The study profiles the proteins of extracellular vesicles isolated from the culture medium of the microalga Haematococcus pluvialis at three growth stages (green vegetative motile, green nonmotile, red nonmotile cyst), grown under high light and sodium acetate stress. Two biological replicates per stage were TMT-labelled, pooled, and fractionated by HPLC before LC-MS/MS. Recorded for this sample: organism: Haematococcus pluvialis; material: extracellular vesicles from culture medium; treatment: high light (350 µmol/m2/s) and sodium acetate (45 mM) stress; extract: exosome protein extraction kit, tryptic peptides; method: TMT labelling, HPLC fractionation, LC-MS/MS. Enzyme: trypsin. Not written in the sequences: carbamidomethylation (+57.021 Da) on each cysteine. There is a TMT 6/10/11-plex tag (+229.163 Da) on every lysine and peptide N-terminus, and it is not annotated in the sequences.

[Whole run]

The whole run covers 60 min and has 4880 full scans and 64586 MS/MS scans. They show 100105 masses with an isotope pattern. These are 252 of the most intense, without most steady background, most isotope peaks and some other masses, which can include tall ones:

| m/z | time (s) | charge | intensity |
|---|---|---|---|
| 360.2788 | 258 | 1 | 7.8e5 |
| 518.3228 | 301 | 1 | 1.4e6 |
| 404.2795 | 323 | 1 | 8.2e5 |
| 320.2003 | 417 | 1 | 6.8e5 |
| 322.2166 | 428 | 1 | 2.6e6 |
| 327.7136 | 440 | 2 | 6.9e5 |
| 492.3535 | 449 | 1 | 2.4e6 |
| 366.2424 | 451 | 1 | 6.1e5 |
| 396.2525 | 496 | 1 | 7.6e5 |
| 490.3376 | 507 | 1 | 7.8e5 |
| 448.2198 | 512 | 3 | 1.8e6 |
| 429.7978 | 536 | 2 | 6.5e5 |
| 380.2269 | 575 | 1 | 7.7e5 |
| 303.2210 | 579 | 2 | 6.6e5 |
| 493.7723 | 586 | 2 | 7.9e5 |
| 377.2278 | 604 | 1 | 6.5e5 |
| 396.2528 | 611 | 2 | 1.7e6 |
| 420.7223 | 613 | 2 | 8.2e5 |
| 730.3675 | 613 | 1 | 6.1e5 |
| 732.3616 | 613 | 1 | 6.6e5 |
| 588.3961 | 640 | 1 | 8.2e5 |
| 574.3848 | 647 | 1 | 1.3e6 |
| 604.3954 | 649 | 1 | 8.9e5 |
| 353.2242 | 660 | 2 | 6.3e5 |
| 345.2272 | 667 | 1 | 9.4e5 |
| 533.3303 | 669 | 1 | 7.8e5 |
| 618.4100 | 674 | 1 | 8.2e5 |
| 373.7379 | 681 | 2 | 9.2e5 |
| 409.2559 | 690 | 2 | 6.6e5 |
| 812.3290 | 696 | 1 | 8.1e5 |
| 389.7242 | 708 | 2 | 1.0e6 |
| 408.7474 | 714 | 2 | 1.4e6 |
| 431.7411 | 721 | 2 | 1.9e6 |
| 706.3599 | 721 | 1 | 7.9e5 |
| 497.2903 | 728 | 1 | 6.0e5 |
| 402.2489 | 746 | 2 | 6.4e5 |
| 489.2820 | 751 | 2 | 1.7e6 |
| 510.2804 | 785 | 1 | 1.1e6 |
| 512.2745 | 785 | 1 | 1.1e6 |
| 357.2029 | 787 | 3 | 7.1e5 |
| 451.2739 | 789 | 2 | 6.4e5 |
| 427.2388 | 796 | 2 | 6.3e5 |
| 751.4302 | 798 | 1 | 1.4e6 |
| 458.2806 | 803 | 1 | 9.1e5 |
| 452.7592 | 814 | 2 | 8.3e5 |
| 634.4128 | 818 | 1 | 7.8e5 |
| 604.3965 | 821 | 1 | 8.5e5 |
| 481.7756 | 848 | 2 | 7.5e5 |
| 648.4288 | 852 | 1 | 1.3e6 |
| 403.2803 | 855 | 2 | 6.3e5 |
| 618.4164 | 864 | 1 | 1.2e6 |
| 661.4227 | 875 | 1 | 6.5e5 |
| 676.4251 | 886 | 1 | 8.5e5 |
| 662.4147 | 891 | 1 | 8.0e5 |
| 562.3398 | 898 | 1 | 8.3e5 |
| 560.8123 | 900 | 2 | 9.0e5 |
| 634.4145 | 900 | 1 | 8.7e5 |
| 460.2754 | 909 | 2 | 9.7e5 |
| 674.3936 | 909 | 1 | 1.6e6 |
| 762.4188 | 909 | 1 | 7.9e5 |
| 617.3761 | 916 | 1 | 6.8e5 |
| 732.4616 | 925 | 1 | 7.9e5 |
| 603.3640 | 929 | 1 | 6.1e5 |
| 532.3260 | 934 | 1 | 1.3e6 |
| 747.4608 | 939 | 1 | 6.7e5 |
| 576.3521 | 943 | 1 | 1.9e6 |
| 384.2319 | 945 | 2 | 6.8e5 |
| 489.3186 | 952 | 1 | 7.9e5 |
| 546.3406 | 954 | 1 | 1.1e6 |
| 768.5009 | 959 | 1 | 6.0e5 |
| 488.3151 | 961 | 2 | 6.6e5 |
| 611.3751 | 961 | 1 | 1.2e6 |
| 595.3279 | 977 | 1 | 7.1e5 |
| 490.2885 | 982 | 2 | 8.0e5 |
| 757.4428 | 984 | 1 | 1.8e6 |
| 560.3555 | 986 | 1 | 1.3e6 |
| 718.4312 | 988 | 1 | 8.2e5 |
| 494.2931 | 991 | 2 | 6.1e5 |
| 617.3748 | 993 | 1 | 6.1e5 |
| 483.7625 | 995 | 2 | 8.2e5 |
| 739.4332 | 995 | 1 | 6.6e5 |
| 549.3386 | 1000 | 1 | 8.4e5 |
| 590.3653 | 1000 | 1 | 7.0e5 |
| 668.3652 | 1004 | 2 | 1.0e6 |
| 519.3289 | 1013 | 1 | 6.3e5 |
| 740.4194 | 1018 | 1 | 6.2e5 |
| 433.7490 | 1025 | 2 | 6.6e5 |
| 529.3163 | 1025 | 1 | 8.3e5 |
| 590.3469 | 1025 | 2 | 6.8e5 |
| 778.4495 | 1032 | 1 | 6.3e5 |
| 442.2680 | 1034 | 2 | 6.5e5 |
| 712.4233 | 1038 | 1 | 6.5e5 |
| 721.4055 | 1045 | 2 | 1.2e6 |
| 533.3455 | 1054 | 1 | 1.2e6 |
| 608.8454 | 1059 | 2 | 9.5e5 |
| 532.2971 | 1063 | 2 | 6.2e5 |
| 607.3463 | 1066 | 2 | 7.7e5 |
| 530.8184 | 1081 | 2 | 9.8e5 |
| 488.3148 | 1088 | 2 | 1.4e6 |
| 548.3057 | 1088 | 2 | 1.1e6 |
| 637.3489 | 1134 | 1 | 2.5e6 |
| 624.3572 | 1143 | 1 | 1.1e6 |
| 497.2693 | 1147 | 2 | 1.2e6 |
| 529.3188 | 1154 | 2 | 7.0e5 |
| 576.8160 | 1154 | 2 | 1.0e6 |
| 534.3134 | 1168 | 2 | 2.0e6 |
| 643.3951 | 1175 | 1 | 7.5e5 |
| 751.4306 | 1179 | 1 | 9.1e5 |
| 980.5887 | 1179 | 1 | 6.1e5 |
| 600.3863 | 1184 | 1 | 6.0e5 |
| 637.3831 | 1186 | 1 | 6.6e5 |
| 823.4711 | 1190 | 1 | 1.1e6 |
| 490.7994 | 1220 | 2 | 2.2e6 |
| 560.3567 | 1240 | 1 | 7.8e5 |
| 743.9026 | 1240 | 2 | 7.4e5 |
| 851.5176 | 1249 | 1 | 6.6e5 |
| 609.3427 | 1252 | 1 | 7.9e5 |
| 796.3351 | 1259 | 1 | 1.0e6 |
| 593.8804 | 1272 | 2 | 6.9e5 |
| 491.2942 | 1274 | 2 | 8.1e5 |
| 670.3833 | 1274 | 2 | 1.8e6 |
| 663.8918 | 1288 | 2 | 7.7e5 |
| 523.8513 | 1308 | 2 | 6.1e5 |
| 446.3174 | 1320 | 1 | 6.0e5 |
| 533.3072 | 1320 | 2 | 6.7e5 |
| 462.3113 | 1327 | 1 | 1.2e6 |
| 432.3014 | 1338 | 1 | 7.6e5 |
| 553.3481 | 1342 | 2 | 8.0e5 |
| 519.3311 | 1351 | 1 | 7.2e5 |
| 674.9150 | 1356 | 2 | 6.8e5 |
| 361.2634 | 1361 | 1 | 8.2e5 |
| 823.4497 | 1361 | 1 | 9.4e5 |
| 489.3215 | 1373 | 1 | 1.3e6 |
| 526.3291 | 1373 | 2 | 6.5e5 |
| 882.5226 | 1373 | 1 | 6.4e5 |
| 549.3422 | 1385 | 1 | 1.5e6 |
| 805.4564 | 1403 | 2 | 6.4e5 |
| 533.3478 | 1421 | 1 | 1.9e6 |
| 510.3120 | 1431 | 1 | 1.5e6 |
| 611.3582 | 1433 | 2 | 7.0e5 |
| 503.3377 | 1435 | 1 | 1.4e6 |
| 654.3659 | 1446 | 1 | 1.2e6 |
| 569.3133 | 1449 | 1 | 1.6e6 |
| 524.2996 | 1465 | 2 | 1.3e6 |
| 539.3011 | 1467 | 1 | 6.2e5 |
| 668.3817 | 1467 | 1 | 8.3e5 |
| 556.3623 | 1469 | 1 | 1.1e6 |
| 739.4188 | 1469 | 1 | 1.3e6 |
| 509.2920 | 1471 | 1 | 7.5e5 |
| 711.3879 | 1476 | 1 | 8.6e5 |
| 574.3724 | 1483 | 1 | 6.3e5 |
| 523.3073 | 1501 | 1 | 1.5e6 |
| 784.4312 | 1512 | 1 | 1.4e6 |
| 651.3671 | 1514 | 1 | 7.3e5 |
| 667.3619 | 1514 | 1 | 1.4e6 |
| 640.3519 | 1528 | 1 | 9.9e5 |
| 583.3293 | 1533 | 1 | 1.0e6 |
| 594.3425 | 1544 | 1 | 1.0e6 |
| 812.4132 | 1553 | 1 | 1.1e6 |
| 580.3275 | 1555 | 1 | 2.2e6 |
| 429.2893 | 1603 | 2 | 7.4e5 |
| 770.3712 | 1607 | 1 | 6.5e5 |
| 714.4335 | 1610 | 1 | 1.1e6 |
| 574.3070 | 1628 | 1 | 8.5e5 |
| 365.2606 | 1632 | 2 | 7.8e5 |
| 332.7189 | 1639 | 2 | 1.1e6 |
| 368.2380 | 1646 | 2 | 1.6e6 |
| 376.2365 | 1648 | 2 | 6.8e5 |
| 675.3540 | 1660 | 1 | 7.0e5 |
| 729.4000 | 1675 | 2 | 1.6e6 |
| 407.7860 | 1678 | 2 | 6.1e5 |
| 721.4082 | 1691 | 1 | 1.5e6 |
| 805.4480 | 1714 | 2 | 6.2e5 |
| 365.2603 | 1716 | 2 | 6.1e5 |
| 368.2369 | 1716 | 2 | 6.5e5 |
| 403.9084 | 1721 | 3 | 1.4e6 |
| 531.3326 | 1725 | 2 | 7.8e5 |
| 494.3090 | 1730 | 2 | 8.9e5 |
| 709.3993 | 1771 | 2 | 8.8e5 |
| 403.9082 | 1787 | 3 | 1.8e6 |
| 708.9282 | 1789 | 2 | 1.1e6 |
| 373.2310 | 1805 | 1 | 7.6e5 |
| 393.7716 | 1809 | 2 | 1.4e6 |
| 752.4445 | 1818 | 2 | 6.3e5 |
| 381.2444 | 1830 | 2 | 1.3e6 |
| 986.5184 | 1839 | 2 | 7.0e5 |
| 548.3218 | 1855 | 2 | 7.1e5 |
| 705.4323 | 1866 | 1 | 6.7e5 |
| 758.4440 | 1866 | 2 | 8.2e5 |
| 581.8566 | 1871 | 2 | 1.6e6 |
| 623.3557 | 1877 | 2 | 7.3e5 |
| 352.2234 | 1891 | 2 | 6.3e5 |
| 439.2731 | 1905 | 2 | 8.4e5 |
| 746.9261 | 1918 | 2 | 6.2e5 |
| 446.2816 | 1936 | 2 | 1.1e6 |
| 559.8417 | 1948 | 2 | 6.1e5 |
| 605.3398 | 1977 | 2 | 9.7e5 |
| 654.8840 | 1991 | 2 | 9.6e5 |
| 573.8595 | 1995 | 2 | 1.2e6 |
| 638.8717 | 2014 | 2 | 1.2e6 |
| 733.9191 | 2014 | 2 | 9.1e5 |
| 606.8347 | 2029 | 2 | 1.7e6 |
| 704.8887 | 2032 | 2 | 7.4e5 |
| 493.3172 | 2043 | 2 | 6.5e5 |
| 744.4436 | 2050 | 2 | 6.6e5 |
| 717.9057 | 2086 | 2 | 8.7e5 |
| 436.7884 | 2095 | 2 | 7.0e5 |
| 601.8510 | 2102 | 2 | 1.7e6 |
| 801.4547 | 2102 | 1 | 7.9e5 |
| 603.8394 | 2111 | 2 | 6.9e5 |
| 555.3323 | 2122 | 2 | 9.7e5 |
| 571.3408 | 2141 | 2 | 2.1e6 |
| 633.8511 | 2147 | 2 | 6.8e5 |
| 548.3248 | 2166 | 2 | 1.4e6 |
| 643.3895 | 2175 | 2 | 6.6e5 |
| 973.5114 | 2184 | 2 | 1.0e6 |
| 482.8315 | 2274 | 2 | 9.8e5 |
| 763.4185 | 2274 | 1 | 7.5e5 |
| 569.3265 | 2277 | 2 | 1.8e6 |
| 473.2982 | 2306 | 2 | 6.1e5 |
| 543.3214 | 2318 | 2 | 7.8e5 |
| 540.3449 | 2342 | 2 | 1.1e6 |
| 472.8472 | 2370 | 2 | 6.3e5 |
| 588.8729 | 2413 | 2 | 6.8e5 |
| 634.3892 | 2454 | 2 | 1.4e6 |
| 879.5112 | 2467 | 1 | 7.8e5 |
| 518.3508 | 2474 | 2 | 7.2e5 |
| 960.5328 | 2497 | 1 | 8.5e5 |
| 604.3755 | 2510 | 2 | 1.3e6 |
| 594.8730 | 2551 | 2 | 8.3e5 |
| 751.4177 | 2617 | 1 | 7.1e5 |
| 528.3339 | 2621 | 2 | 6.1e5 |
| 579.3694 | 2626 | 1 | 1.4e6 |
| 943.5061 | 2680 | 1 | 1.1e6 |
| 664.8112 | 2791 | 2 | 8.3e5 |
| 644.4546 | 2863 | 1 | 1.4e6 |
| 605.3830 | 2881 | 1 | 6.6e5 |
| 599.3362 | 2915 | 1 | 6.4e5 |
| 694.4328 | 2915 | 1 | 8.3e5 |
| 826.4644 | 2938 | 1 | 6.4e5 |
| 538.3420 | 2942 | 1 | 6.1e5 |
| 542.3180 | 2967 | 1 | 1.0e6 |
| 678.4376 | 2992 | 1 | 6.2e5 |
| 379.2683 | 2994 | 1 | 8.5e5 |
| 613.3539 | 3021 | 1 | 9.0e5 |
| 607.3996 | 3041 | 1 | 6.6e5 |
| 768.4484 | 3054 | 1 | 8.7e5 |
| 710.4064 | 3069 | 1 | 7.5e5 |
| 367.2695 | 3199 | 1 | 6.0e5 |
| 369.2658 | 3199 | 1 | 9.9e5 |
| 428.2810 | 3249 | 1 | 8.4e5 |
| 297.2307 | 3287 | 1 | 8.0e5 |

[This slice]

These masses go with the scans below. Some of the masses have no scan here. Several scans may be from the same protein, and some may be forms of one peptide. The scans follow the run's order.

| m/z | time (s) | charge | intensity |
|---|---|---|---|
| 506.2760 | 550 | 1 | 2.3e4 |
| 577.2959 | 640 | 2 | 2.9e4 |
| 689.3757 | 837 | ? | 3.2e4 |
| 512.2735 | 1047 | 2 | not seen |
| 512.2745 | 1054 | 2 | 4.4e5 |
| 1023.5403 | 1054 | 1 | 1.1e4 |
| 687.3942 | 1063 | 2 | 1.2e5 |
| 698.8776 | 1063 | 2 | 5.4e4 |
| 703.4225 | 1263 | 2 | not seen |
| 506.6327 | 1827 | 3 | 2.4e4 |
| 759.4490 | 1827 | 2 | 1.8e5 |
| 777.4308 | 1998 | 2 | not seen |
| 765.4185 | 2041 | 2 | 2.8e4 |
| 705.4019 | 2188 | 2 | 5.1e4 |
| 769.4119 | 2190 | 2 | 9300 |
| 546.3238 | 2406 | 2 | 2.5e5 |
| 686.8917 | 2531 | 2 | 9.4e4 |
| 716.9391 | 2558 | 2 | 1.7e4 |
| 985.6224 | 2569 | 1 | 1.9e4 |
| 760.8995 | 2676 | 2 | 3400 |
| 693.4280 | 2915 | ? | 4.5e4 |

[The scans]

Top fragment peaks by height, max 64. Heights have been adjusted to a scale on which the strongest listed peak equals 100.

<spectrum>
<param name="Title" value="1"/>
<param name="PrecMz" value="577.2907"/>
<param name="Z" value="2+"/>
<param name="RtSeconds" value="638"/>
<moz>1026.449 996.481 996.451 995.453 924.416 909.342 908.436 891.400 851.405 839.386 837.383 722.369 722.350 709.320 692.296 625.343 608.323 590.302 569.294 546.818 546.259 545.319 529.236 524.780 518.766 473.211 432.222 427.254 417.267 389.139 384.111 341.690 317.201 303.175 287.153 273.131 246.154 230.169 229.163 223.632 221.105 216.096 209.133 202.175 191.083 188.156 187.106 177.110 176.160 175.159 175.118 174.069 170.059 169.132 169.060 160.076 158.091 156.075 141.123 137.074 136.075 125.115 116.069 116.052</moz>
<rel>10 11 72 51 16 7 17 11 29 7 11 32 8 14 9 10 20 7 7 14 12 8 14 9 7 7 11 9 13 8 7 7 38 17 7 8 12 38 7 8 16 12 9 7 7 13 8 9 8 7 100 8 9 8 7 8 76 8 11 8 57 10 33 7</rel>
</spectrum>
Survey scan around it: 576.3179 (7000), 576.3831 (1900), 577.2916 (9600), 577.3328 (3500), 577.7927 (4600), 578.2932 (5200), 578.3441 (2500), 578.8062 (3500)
Fragment annotation:
175.118  y1 +R
246.154  y2 +A
303.175  y3 +G
432.222  y4 +E
546.259  y5 +N
709.320  y6 +Y
837.383  y7 +Q
317.201  b1 +S
608.323  b3 +QY
722.369  b4 +N
851.405  b5 +E
908.436  b6 +G
158.091  y1-NH3
529.236  y5-NH3
692.296  y6-NH3
427.254  b2-H2O
590.302  b3-H2O
891.400  b6-NH3
417.267  a2
136.075  Y immonium
230.169  intact tag
ID: SQYNEGAR, high
Source protein: 60S ribosomal protein L7a (HaLaN_19324, A0A699ZIX3, Haematococcus lacustris)

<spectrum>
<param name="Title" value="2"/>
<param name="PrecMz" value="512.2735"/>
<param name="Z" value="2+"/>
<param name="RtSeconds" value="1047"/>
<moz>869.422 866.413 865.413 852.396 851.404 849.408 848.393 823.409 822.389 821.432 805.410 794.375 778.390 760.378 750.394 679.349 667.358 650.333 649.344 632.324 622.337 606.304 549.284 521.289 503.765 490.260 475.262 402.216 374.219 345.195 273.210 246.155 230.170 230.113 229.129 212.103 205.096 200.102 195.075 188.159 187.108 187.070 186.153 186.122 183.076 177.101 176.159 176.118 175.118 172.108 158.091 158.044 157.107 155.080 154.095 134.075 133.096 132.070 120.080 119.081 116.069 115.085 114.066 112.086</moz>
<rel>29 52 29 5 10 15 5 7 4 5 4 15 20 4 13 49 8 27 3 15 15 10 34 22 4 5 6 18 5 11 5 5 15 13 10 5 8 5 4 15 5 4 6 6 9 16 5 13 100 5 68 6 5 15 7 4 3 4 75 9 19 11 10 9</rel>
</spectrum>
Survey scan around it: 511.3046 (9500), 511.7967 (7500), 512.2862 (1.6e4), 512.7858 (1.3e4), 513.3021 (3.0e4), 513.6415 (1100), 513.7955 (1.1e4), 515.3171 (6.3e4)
Fragment annotation:
175.118  y1 +R
246.155  y2 +A
374.219  y3 +Q
475.262  y4 +T
679.349  y6 +GF
345.195  b1 +D
402.216  b2 +G
549.284  b3 +F
650.333  b4 +T
778.390  b5 +Q
157.107  y1-H2O
158.091  y1-NH3
229.129  y2-NH3
632.324  b4-H2O
760.378  b5-H2O
521.289  a3
622.337  a4
750.394  a5
503.765  precursor-NH3++
172.108  internal-QA-CO
177.101  internal-GF-CO
200.102  internal-QA
205.096  internal-GF
212.103  internal-TQ-H2O
230.113  internal-TQ
112.086  R-NH3 immonium
120.080  F immonium
230.170  intact tag
ID: DGFTQAR, medium
Source protein: Chloroplast oxygen-evolving protein 3 (HaLaN_06397, A0A699Z683, Haematococcus lacustris), if the peptide is right

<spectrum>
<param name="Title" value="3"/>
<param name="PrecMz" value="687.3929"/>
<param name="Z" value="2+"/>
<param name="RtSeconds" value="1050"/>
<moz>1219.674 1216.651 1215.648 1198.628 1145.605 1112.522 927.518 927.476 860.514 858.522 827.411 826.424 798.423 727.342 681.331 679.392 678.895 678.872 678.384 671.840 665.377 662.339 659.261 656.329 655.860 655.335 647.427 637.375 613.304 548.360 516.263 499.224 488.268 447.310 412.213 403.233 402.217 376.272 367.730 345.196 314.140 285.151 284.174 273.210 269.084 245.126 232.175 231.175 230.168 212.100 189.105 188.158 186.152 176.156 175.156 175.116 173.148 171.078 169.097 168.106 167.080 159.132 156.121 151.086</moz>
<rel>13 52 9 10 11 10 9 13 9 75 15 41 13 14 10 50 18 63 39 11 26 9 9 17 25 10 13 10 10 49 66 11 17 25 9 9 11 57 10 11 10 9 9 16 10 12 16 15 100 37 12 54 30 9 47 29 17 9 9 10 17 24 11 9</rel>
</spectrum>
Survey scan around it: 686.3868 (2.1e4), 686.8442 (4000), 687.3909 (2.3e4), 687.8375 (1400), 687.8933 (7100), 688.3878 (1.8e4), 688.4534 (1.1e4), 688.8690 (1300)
Fragment annotation:
376.272  y1 +K
447.310  y2 +A
548.360  y3 +T
647.427  y4 +V
858.522  y6 +PN
345.196  b1 +D
402.217  b2 +G
516.263  b3 +N
826.424  b6 +PNV
927.476  b7 +T
488.268  a3
798.423  a6
678.384  precursor-H2O++
678.872  precursor-NH3++
230.168  intact tag
ID: DGNPNVTAK, high
Source protein: Phosphoenolpyruvate carboxylase (HaLaN_30793, A0A6A0AHD8, Haematococcus lacustris)

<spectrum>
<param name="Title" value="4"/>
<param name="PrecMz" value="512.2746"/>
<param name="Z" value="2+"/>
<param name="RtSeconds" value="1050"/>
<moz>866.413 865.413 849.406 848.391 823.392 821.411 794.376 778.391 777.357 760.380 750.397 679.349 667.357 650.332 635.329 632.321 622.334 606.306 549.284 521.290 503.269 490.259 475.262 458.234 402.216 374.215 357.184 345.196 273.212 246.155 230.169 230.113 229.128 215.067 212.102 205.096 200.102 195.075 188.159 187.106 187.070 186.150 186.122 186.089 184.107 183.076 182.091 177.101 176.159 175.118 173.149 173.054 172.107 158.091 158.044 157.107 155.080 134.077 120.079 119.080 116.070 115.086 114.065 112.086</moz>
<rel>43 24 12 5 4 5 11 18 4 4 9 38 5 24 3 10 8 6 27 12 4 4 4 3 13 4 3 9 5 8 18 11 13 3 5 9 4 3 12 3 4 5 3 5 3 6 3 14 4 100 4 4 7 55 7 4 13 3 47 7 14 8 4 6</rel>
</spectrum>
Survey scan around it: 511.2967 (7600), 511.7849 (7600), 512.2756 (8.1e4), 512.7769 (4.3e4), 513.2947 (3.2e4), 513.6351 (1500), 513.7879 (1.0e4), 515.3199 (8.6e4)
Fragment annotation:
175.118  y1 +R
246.155  y2 +A
374.215  y3 +Q
475.262  y4 +T
622.334  y5 +F
679.349  y6 +G
345.196  b1 +D
402.216  b2 +G
549.284  b3 +F
650.332  b4 +T
778.391  b5 +Q
157.107  y1-H2O
158.091  y1-NH3
229.128  y2-NH3
357.184  y3-NH3
458.234  y4-NH3
632.321  b4-H2O
760.380  b5-H2O
521.290  a3
750.397  a5
503.269  precursor-H2O++
172.107  internal-QA-CO
177.101  internal-GF-CO
200.102  internal-QA
205.096  internal-GF
212.102  internal-TQ-H2O
230.113  internal-TQ
112.086  R-NH3 immonium
120.079  F immonium
230.169  intact tag
ID: DGFTQAR, fairly high
Source protein: Chloroplast oxygen-evolving protein 3 (HaLaN_06397, A0A699Z683, Haematococcus lacustris)

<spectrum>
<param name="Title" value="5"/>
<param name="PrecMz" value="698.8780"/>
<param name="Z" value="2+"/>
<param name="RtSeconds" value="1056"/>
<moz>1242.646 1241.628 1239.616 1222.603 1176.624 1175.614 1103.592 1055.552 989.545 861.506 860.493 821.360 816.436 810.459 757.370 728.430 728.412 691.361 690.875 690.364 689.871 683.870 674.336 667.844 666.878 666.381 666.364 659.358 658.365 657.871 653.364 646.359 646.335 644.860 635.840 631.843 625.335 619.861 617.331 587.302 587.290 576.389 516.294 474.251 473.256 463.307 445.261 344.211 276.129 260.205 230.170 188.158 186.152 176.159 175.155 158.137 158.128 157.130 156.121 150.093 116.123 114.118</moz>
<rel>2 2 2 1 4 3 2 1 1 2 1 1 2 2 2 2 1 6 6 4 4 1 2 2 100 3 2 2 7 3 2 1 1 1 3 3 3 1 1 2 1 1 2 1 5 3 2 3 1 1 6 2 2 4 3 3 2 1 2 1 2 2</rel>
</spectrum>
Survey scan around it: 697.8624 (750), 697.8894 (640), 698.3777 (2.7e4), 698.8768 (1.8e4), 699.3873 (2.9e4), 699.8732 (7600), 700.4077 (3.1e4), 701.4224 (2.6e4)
Fragment annotation:
463.307  y2 +SK
576.389  y3 +L
810.459  y5 +SM[Oxidation]
344.211  b1 +N
473.256  b2 +E
587.302  b3 +N
674.336  b4 +S
821.360  b5 +M[Oxidation]
989.545  y7-CH4SO
757.370  b5-CH4SO
445.261  a2
646.335  a4
666.878  precursor-CH4SO++
689.871  precursor-H2O++
690.364  precursor-NH3++
230.170  intact tag
ID: NENSM[Oxidation]LSK, fairly high
Source protein: Helicase ATP-binding domain-containing protein (HaLaN_00030, A0A699Y5P5, Haematococcus lacustris)

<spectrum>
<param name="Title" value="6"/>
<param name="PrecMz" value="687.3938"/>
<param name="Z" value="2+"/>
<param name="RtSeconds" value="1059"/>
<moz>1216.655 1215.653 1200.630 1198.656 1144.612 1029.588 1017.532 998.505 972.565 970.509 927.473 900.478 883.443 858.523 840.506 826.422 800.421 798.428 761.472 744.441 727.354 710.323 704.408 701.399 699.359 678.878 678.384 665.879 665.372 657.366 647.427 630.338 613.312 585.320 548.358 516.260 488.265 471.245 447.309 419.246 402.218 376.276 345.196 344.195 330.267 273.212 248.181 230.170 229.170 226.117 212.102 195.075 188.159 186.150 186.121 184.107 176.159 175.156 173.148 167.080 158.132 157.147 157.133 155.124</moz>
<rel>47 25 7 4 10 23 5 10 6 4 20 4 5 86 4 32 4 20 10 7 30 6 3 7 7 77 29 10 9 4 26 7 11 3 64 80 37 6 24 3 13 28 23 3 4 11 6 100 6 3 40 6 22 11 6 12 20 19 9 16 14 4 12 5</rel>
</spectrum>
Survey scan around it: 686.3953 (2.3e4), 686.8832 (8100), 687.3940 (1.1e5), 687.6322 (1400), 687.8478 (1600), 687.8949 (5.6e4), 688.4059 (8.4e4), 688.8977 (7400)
The same precursor as scan 3 and at about the same time. The peaks in common include that scan's b3, b6, b7, y1, y2, y3, y4 and y6.
Fragment annotation:
376.276  y1 +K
447.309  y2 +A
548.358  y3 +T
647.427  y4 +V
761.472  y5 +N
858.523  y6 +P
972.565  y7 +N
1029.588  y8 +G
345.196  b1 +D
402.218  b2 +G
516.260  b3 +N
613.312  b4 +P
727.354  b5 +N
826.422  b6 +V
927.473  b7 +T
998.505  b8 +A
744.441  y5-NH3
840.506  y6-H2O
710.323  b5-NH3
488.265  a3
585.320  a4
699.359  a5
798.428  a6
970.509  a8
678.384  precursor-H2O++
678.878  precursor-NH3++
184.107  internal-NP-CO
212.102  internal-NP
230.170  intact tag
ID: DGNPNVTAK, high
Source protein: Phosphoenolpyruvate carboxylase (HaLaN_30793, A0A6A0AHD8, Haematococcus lacustris)

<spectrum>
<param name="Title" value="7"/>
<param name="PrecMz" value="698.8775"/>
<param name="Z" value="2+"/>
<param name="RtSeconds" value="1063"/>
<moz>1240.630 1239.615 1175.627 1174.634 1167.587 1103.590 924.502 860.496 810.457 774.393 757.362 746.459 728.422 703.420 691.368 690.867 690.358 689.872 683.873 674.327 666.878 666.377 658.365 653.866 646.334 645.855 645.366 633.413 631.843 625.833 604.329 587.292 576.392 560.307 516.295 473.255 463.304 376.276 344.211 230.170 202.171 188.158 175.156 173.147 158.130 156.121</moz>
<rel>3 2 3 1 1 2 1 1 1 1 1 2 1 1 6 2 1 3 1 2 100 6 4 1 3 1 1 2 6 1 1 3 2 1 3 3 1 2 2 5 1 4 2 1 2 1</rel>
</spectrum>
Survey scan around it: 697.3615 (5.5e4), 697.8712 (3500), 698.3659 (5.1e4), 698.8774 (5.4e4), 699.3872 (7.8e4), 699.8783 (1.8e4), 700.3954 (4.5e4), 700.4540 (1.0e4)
Same precursor as scan 5 and at about the same time. Shared peaks include scan 5's b1, b2, b3, b4, y2, y3 and y5.
Fragment annotation:
376.276  y1 +K
463.304  y2 +S
576.392  y3 +L
810.457  y5 +SM[Oxidation]
924.502  y6 +N
344.211  b1 +N
473.255  b2 +E
587.292  b3 +N
674.327  b4 +S
746.459  y5-CH4SO
860.496  y6-CH4SO
757.362  b5-CH4SO
646.334  a4
666.878  precursor-CH4SO++
689.872  precursor-H2O++
690.358  precursor-NH3++
230.170  intact tag
ID: NENSM[Oxidation]LSK, fairly high
Source protein: Helicase ATP-binding domain-containing protein (HaLaN_00030, A0A699Y5P5, Haematococcus lacustris)

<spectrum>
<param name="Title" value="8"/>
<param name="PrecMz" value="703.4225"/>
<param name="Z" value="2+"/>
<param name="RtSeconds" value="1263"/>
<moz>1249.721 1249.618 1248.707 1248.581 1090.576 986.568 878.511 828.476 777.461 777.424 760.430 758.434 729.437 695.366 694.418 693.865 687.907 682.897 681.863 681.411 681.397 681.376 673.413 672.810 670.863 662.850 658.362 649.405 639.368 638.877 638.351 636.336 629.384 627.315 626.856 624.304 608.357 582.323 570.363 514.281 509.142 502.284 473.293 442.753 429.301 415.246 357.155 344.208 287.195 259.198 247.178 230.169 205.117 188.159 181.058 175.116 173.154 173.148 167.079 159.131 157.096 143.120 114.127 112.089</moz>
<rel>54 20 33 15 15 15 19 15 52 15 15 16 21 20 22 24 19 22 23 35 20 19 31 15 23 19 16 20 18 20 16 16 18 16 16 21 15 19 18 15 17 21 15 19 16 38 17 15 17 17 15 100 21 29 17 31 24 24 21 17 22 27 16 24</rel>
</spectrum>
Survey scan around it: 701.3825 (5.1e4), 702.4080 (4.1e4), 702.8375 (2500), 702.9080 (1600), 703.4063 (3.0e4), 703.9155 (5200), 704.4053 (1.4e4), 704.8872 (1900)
Fragment annotation:
649.405  y4
777.461  y5 +Q
878.511  y6 +T
287.195  b1 +G
415.246  b2 +Q
629.384  b4 +LT
828.476  b6 +QA
760.430  y5-NH3
259.198  a1
694.418  precursor-H2O++
230.169  intact tag
ID: GQLTQATTK, fairly high
Source protein: Tiny macrocysts protein C (HaLaN_02274, A0A699YBC7, Haematococcus lacustris)

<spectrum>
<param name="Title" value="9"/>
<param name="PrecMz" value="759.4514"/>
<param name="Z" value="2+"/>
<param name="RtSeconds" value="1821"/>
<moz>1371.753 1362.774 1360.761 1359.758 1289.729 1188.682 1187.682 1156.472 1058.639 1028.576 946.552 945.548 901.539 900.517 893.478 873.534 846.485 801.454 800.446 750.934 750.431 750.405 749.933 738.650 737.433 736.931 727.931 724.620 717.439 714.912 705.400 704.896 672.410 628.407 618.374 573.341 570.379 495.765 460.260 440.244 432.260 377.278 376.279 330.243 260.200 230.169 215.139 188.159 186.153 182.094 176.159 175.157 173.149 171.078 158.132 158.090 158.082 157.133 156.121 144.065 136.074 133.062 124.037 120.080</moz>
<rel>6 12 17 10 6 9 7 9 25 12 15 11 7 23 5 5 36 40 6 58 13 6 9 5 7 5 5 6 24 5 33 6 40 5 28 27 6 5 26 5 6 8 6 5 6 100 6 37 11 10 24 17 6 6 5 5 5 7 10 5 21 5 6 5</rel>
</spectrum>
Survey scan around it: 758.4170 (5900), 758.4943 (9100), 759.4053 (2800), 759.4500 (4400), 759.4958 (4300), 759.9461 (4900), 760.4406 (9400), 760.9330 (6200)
Fragment annotation:
376.279  y1 +K
618.374  y3 +QN
717.439  y4 +V
846.485  y5 +E
945.548  y6 +V
1058.639  y7 +L
1187.682  y8 +E
460.260  b2 +TE
573.341  b3 +L
672.410  b4 +V
801.454  b5 +E
900.517  b6 +V
1028.576  b7 +Q
432.260  a2
750.431  precursor-H2O++
750.934  precursor-NH3++
230.169  intact tag
1188.682  y8 13C
ID: TELVEVQNK, high
Source protein: Uncharacterized protein (HaLaN_21473, A0A699ZPD7, Haematococcus lacustris)

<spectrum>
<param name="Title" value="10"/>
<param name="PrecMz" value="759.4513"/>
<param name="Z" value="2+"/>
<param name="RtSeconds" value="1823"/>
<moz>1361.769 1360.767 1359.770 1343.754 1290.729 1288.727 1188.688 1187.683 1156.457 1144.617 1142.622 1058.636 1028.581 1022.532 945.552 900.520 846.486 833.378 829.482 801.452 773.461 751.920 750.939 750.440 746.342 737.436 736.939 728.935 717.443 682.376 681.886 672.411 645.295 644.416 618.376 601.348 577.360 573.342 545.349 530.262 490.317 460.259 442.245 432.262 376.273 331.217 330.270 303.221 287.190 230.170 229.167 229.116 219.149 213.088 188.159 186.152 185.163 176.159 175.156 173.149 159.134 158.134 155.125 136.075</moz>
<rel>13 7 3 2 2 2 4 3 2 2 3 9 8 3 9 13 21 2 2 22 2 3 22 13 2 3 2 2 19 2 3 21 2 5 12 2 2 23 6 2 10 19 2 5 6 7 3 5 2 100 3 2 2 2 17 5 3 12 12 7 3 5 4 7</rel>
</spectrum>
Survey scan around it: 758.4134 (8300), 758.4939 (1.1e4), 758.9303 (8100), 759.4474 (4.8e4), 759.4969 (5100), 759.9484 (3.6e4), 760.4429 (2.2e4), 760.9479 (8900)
The same precursor as scan 9 and at about the same time. Shared peaks include scan 9's b7, y1, y3, y4, y5, y6, y7 and y8.
Fragment annotation:
376.273  y1 +K
490.317  y2 +N
618.376  y3 +Q
717.443  y4 +V
846.486  y5 +E
945.552  y6 +V
1058.636  y7 +L
1187.683  y8 +E
331.217  b1 +T
460.259  b2 +E
573.342  b3 +L
672.411  b4 +V
801.452  b5 +E
900.520  b6 +V
1028.581  b7 +Q
1142.622  b8 +N
601.348  y3-NH3
442.245  b2-H2O
303.221  a1
432.262  a2
545.349  a3
644.416  a4
773.461  a5
750.440  precursor-H2O++
750.939  precursor-NH3++
229.116  internal-VE
230.170  intact tag
1188.688  y8 13C
ID: TELVEVQNK, high
Source protein: Uncharacterized protein (HaLaN_21473, A0A699ZPD7, Haematococcus lacustris)

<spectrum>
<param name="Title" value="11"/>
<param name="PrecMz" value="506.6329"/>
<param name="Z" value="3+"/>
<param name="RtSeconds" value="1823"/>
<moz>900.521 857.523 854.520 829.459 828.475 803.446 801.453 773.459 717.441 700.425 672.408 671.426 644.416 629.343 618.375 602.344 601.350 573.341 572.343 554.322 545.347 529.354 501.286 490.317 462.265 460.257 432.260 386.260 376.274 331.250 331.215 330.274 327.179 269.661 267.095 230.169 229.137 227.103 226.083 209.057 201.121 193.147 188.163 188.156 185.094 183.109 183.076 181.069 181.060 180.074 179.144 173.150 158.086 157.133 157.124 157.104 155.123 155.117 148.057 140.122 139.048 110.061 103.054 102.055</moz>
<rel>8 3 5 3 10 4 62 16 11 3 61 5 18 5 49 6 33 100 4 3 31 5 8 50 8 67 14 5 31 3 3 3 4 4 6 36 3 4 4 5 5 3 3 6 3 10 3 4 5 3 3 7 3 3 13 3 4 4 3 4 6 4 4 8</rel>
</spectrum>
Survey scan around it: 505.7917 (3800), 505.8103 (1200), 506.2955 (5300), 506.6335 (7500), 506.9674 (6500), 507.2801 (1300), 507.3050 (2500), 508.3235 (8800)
Same neutral mass as scan 10, in a different charge state and at about the same time. Shared peaks include that scan's b3, b4, b5, b6, y1, y2, y3 and y4.
Fragment annotation:
376.274  y1 +K
490.317  y2 +N
618.375  y3 +Q
717.441  y4 +V
331.215  b1 +T
460.257  b2 +E
573.341  b3 +L
672.408  b4 +V
801.453  b5 +E
900.521  b6 +V
601.350  y3-NH3
828.475  y5-H2O
829.459  y5-NH3
432.260  a2
545.347  a3
644.416  a4
773.459  a5
102.055  E immonium
230.169  intact tag
ID: TELVEVQNK, high
Source protein: Uncharacterized protein (HaLaN_21473, A0A699ZPD7, Haematococcus lacustris)

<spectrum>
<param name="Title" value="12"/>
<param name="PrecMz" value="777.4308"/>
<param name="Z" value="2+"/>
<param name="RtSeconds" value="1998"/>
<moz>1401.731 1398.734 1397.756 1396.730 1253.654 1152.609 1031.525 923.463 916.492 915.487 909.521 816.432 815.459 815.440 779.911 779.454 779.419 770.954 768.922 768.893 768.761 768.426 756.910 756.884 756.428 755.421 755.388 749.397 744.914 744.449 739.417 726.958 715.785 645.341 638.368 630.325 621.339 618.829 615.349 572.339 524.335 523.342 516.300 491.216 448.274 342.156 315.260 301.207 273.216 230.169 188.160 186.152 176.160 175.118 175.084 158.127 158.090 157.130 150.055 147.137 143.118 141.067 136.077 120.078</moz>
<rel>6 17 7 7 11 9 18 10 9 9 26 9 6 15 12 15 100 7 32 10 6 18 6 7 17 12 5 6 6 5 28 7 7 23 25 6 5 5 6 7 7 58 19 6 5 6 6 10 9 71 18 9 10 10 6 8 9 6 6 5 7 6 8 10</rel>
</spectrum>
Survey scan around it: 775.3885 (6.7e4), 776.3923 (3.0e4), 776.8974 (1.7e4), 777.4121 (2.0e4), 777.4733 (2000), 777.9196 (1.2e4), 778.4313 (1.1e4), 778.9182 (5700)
Fragment annotation: none
ID: none found

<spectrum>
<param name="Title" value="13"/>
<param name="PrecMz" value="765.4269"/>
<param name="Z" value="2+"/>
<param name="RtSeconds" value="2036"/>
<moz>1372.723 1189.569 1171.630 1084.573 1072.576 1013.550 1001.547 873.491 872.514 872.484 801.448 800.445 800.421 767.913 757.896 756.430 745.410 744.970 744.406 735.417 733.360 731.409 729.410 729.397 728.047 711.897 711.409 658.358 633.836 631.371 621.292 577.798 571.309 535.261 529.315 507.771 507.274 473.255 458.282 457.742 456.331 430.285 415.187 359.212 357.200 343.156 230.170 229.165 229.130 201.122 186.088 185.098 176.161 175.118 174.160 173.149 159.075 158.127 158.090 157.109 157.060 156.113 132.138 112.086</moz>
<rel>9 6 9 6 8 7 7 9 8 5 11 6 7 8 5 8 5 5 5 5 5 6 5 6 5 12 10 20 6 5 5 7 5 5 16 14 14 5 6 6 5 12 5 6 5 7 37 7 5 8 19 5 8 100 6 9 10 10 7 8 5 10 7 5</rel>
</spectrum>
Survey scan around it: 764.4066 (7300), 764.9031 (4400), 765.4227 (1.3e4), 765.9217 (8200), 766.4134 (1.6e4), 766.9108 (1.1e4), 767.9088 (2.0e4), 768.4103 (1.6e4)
Fragment annotation:
175.118  y1 +R
801.448  y8
872.484  y9 +A
1001.547  y10 +E
1072.576  y11 +A
359.212  b1 +E
458.282  b2 +V
529.315  b3 +A
658.358  b4 +E
729.397  b5 +A
800.445  b6 +A
1013.550  b8 +NV
1084.573  b9 +A
1171.630  b10 +S
157.109  y1-H2O
158.090  y1-NH3
229.130  y2-NH3
357.200  y7-NH3++
430.285  a2
756.430  precursor-H2O++
159.075  internal-AS
186.088  internal-AN
201.122  internal-SL
112.086  R-NH3 immonium
230.170  intact tag
ID: EVAEAANVASLAR, high
Source protein: Uncharacterized protein (HaLaN_04316, A0A699YR26, Haematococcus lacustris)

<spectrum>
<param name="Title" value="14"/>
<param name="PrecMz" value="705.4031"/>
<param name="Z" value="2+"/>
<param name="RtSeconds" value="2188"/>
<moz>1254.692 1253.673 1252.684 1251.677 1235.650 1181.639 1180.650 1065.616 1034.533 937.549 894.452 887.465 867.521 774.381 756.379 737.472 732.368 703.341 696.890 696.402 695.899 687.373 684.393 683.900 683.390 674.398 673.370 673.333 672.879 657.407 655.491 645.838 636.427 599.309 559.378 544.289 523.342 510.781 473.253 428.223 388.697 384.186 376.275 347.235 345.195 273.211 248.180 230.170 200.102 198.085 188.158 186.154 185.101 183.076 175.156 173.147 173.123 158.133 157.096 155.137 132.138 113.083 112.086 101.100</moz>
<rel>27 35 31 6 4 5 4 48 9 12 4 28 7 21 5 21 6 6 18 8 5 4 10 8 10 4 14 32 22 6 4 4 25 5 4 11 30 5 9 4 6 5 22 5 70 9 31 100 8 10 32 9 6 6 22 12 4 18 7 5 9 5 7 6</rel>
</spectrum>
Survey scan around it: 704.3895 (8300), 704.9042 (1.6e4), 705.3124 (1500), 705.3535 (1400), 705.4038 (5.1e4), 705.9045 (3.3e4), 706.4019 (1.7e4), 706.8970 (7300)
Fragment annotation:
376.275  y1 +K
523.342  y2 +F
636.427  y3 +L
737.472  y4 +T
937.549  y6 +AE
1065.616  y7 +Q
345.195  b1 +N[Deamidated]
473.253  b2 +Q
544.289  b3 +A
673.333  b4 +E
774.381  b5 +T
887.465  b6 +L
1034.533  b7 +F
756.379  b5-H2O
696.402  precursor-H2O++
696.890  precursor-NH3++
230.170  intact tag
ID: N[Deamidated]QAETLFK, high
Source protein: 60S ribosomal protein L7a (HaLaN_19324, A0A699ZIX3, Haematococcus lacustris)

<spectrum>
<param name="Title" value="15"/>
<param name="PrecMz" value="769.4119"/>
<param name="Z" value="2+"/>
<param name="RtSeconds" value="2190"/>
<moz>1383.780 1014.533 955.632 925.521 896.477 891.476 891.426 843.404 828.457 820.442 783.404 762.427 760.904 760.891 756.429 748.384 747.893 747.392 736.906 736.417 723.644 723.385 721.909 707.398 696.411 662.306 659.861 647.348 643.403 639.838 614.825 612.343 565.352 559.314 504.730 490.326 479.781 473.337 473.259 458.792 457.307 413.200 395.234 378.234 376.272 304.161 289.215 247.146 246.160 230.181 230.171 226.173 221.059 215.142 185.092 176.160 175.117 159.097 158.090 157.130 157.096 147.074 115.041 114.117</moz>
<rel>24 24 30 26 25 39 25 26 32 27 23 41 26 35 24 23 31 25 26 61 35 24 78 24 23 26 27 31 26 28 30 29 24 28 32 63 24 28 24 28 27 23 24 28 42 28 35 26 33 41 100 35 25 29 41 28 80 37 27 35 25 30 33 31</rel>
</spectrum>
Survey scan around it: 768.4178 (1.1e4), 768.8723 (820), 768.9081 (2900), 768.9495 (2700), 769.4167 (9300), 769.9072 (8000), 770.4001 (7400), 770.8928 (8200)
Fragment annotation:
175.117  y1 +R
647.348  y6
490.326  b2 +FL
820.442  b6
891.476  b7 +A
158.090  y1-NH3
760.904  precursor-NH3++
230.171  intact tag
ID: FLASGDALGNTSR, fairly high
Source protein: CSC1/OSCA1-like N-terminal transmembrane domain-containing protein (HaLaN_27867, A0A6A0AAZ9, Haematococcus lacustris)

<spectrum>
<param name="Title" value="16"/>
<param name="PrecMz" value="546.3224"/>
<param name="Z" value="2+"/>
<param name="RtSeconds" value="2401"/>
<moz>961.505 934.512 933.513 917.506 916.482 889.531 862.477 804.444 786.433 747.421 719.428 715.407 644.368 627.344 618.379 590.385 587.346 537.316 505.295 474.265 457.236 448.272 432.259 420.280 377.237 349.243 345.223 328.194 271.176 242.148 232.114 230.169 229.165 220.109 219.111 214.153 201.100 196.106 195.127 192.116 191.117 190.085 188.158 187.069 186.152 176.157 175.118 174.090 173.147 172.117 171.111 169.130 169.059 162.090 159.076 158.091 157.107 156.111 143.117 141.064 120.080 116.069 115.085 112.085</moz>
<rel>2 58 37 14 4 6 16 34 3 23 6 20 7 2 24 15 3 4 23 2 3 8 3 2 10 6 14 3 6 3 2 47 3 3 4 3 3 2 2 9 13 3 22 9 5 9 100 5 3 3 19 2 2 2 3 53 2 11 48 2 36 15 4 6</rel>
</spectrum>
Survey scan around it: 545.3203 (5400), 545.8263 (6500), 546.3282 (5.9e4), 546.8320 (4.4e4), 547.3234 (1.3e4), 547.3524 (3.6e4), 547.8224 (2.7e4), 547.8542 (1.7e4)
Fragment annotation:
175.118  y1 +R
345.223  y3 +GL
474.265  y4 +E
587.346  y5 +I
644.368  y6 +G
715.407  y7 +A
377.237  b1 +F
448.272  b2 +A
505.295  b3 +G
618.379  b4 +I
747.421  b5 +E
804.444  b6 +G
157.107  y1-H2O
158.091  y1-NH3
271.176  y2-NH3
328.194  y3-NH3
457.236  y4-NH3
627.344  y6-NH3
786.433  b6-H2O
349.243  a1
420.280  a2
590.385  a4
719.428  a5
537.316  precursor-H2O++
143.117  internal-GI-CO
159.076  internal-EG-CO
169.059  internal-EG-H2O
171.111  internal-GI
187.069  internal-EG
242.148  internal-AGI
112.085  R-NH3 immonium
120.080  F immonium
230.169  intact tag
172.117  internal-GI 13C
ID: FAGIEGLR, high
Source protein: Aldedh domain-containing protein (HaLaN_01517, A0A699YIJ4, Haematococcus lacustris)

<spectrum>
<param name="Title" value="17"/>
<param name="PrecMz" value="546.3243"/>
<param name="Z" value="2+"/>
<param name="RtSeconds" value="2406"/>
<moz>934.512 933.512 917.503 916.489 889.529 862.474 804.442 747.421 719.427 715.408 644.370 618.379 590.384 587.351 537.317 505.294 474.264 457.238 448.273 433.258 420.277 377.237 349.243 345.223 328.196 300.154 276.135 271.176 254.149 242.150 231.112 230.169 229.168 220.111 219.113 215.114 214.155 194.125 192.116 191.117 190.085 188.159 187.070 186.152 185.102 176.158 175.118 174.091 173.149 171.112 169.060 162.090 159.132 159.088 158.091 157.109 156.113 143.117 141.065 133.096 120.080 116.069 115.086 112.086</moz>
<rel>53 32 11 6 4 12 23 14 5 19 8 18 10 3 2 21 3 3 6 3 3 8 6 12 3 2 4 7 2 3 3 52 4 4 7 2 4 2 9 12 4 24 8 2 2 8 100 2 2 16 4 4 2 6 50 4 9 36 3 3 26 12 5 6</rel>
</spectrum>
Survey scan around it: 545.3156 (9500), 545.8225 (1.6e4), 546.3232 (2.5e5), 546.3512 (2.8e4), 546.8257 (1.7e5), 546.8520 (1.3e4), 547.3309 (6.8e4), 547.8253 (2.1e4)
The same precursor as scan 16 and at about the same time. The peaks in common include that scan's b5, b6, y1, y3, y4, y5, y6 and y7.
Fragment annotation:
175.118  y1 +R
345.223  y3 +GL
474.264  y4 +E
587.351  y5 +I
644.370  y6 +G
715.408  y7 +A
377.237  b1 +F
448.273  b2 +A
505.294  b3 +G
618.379  b4 +I
747.421  b5 +E
804.442  b6 +G
157.109  y1-H2O
158.091  y1-NH3
271.176  y2-NH3
328.196  y3-NH3
457.238  y4-NH3
349.243  a1
420.277  a2
590.384  a4
719.427  a5
537.317  precursor-H2O++
143.117  internal-GI-CO
169.060  internal-EG-H2O
171.112  internal-GI
187.070  internal-EG
242.150  internal-AGI
300.154  internal-GIE
112.086  R-NH3 immonium
120.080  F immonium
230.169  intact tag
ID: FAGIEGLR, high
Source protein: Aldedh domain-containing protein (HaLaN_01517, A0A699YIJ4, Haematococcus lacustris)

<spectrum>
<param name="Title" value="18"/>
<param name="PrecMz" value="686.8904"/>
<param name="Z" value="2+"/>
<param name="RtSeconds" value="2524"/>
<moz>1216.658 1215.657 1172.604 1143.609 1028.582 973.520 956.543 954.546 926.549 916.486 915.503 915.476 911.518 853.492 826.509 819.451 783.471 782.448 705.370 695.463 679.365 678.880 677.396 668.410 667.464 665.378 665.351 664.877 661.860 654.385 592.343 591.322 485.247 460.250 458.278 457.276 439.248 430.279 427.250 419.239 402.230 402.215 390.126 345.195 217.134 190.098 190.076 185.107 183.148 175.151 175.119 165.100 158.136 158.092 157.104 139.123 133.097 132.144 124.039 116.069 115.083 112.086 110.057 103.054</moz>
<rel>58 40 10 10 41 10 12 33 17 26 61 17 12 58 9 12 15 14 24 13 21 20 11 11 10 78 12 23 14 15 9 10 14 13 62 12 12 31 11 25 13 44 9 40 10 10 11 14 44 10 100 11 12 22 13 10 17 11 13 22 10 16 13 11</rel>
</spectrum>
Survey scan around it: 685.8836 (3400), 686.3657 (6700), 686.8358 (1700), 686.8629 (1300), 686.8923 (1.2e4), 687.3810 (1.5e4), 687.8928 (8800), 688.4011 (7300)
Fragment annotation:
175.119  y1 +R
419.239  y3 +PF
591.322  y5 +AT
705.370  y6 +N
915.503  y8 +PL
1028.582  y9 +L
345.195  b1 +D
458.278  b2 +L
668.410  b4 +PL
782.448  b5 +N
853.492  b6 +A
954.546  b7 +T
158.092  y1-NH3
402.215  y3-NH3
430.279  a2
926.549  a7
112.086  R-NH3 immonium
ID: DLPLNATPFR, high
Source protein: Phosphoenolpyruvate carboxylase (HaLaN_30793, A0A6A0AHD8, Haematococcus lacustris)

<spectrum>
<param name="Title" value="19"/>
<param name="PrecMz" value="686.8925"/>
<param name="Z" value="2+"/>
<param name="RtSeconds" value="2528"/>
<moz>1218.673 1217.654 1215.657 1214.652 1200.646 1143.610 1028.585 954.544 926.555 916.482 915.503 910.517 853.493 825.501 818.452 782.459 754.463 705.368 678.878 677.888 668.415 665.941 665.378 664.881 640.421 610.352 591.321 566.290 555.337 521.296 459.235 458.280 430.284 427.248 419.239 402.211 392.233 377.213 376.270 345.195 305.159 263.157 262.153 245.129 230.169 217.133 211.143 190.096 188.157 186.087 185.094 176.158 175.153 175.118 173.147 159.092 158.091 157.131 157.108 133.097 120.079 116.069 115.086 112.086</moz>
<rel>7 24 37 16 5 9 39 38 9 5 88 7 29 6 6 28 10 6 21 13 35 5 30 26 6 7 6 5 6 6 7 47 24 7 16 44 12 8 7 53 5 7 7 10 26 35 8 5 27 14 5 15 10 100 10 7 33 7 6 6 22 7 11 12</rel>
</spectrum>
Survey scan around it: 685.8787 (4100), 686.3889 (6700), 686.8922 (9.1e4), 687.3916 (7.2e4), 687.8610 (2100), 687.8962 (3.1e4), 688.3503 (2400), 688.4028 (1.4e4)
Same precursor as scan 18 and at about the same time. Shared peaks include that scan's b6, b7, y1, y3, y5, y6, y8 and y9.
Fragment annotation:
175.118  y1 +R
419.239  y3 +PF
591.321  y5 +AT
705.368  y6 +N
818.452  y7 +L
915.503  y8 +P
1028.585  y9 +L
345.195  b1 +D
458.280  b2 +L
555.337  b3 +P
668.415  b4 +L
782.459  b5 +N
853.493  b6 +A
954.544  b7 +T
157.108  y1-H2O
158.091  y1-NH3
305.159  y2-NH3
402.211  y3-NH3
430.284  a2
640.421  a4
754.463  a5
825.501  a6
677.888  precursor-H2O++
186.087  internal-NA
211.143  internal-LP
217.133  internal-PF-CO
245.129  internal-PF
112.086  R-NH3 immonium
120.079  F immonium
230.169  intact tag
ID: DLPLNATPFR, high
Source protein: Phosphoenolpyruvate carboxylase (HaLaN_30793, A0A6A0AHD8, Haematococcus lacustris)

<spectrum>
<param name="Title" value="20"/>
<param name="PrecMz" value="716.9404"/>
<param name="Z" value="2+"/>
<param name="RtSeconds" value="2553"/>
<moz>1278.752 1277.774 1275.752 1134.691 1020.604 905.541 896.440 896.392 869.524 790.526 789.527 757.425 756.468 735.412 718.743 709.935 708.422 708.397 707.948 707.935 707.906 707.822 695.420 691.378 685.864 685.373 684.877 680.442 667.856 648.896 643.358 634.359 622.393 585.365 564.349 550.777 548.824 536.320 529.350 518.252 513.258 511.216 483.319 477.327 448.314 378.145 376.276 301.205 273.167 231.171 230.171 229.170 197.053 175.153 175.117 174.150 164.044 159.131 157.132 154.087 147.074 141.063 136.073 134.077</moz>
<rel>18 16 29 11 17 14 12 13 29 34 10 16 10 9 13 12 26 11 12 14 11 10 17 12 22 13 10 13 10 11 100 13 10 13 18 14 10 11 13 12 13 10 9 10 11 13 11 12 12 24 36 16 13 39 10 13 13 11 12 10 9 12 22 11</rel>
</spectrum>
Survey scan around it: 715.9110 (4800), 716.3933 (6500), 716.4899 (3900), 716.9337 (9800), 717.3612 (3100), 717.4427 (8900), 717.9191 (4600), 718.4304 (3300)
Fragment annotation:
376.276  y1 +K
477.327  y2 +T
564.349  y3 +S
790.526  y5 +LL
905.541  y6 +D
301.205  b1 +A
643.358  b4 +IND
869.524  b6 +LL
707.935  precursor-H2O++
708.422  precursor-NH3++
230.171  intact tag
ID: AINDLLSTK, high
Source protein: Uncharacterized protein (HaLaN_28194, A0A6A0AA88, Haematococcus lacustris)

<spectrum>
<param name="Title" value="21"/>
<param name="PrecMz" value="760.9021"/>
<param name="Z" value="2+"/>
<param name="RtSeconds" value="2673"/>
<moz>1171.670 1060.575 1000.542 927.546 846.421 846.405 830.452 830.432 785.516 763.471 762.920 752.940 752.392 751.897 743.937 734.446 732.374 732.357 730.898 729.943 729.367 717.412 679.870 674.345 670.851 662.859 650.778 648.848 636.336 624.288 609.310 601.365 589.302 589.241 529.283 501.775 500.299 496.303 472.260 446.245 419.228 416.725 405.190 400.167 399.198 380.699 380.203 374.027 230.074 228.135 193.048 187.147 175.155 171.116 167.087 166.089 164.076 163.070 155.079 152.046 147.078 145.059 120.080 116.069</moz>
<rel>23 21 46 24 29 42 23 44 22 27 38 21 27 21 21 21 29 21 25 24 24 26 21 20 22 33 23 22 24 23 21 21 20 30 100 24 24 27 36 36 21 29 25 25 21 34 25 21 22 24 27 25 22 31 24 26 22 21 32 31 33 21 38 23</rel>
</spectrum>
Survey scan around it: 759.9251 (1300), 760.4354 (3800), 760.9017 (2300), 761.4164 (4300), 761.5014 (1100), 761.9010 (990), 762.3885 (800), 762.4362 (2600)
Fragment annotation: none
ID: none found

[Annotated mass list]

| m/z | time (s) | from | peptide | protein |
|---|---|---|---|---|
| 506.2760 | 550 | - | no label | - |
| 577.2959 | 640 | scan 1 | SQYNEGAR | 60S ribosomal protein L7a (A0A699ZIX3) |
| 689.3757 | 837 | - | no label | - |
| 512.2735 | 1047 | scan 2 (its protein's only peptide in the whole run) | DGFTQAR (uncertain) | Chloroplast oxygen-evolving protein 3 (A0A699Z683), if the peptide is right (rests on one peptide) |
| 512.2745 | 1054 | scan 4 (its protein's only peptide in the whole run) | DGFTQAR | Chloroplast oxygen-evolving protein 3 (A0A699Z683) (rests on one peptide) |
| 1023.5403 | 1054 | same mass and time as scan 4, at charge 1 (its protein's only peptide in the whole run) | DGFTQAR | Chloroplast oxygen-evolving protein 3 (A0A699Z683) (rests on one peptide) |
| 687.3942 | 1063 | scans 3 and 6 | DGNPNVTAK | Phosphoenolpyruvate carboxylase (A0A6A0AHD8) |
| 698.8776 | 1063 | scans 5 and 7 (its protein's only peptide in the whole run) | NENSM[Oxidation]LSK | Helicase ATP-binding domain-containing protein (A0A699Y5P5) (rests on one peptide) |
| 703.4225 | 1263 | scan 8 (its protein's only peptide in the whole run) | GQLTQATTK | Tiny macrocysts protein C (A0A699YBC7) (rests on one peptide) |
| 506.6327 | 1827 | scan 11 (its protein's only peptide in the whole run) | TELVEVQNK | Uncharacterized protein (A0A699ZPD7) (rests on one peptide) |
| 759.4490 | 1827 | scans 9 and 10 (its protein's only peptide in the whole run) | TELVEVQNK | Uncharacterized protein (A0A699ZPD7) (rests on one peptide) |
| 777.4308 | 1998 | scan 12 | no label | - |
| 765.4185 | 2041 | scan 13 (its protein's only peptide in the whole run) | EVAEAANVASLAR | Uncharacterized protein (A0A699YR26) (rests on one peptide) |
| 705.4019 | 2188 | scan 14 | N[Deamidated]QAETLFK | 60S ribosomal protein L7a (A0A699ZIX3) |
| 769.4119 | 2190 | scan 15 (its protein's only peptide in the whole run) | FLASGDALGNTSR | CSC1/OSCA1-like N-terminal transmembrane domain-containing protein (A0A6A0AAZ9) (rests on one peptide) |
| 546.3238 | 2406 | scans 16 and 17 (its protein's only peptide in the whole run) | FAGIEGLR | Aldedh domain-containing protein (A0A699YIJ4) (rests on one peptide) |
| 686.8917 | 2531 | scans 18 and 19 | DLPLNATPFR | Phosphoenolpyruvate carboxylase (A0A6A0AHD8) |
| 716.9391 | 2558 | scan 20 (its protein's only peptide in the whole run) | AINDLLSTK | Uncharacterized protein (A0A6A0AA88) (rests on one peptide) |
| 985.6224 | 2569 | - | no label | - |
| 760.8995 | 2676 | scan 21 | no label | - |
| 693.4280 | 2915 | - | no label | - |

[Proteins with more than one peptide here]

- Scans 1 and 14: 2 peptides of 60S ribosomal protein L7a (HaLaN_19324, A0A699ZIX3, Haematococcus lacustris). These scans cover residues 88-95 and 209-216 of its 250 residues.
- Scans 3, 6, 18 and 19: 2 peptides of Phosphoenolpyruvate carboxylase (HaLaN_30793, A0A6A0AHD8, Haematococcus lacustris). These scans cover residues 254-263 and 273-281 of its 317 residues.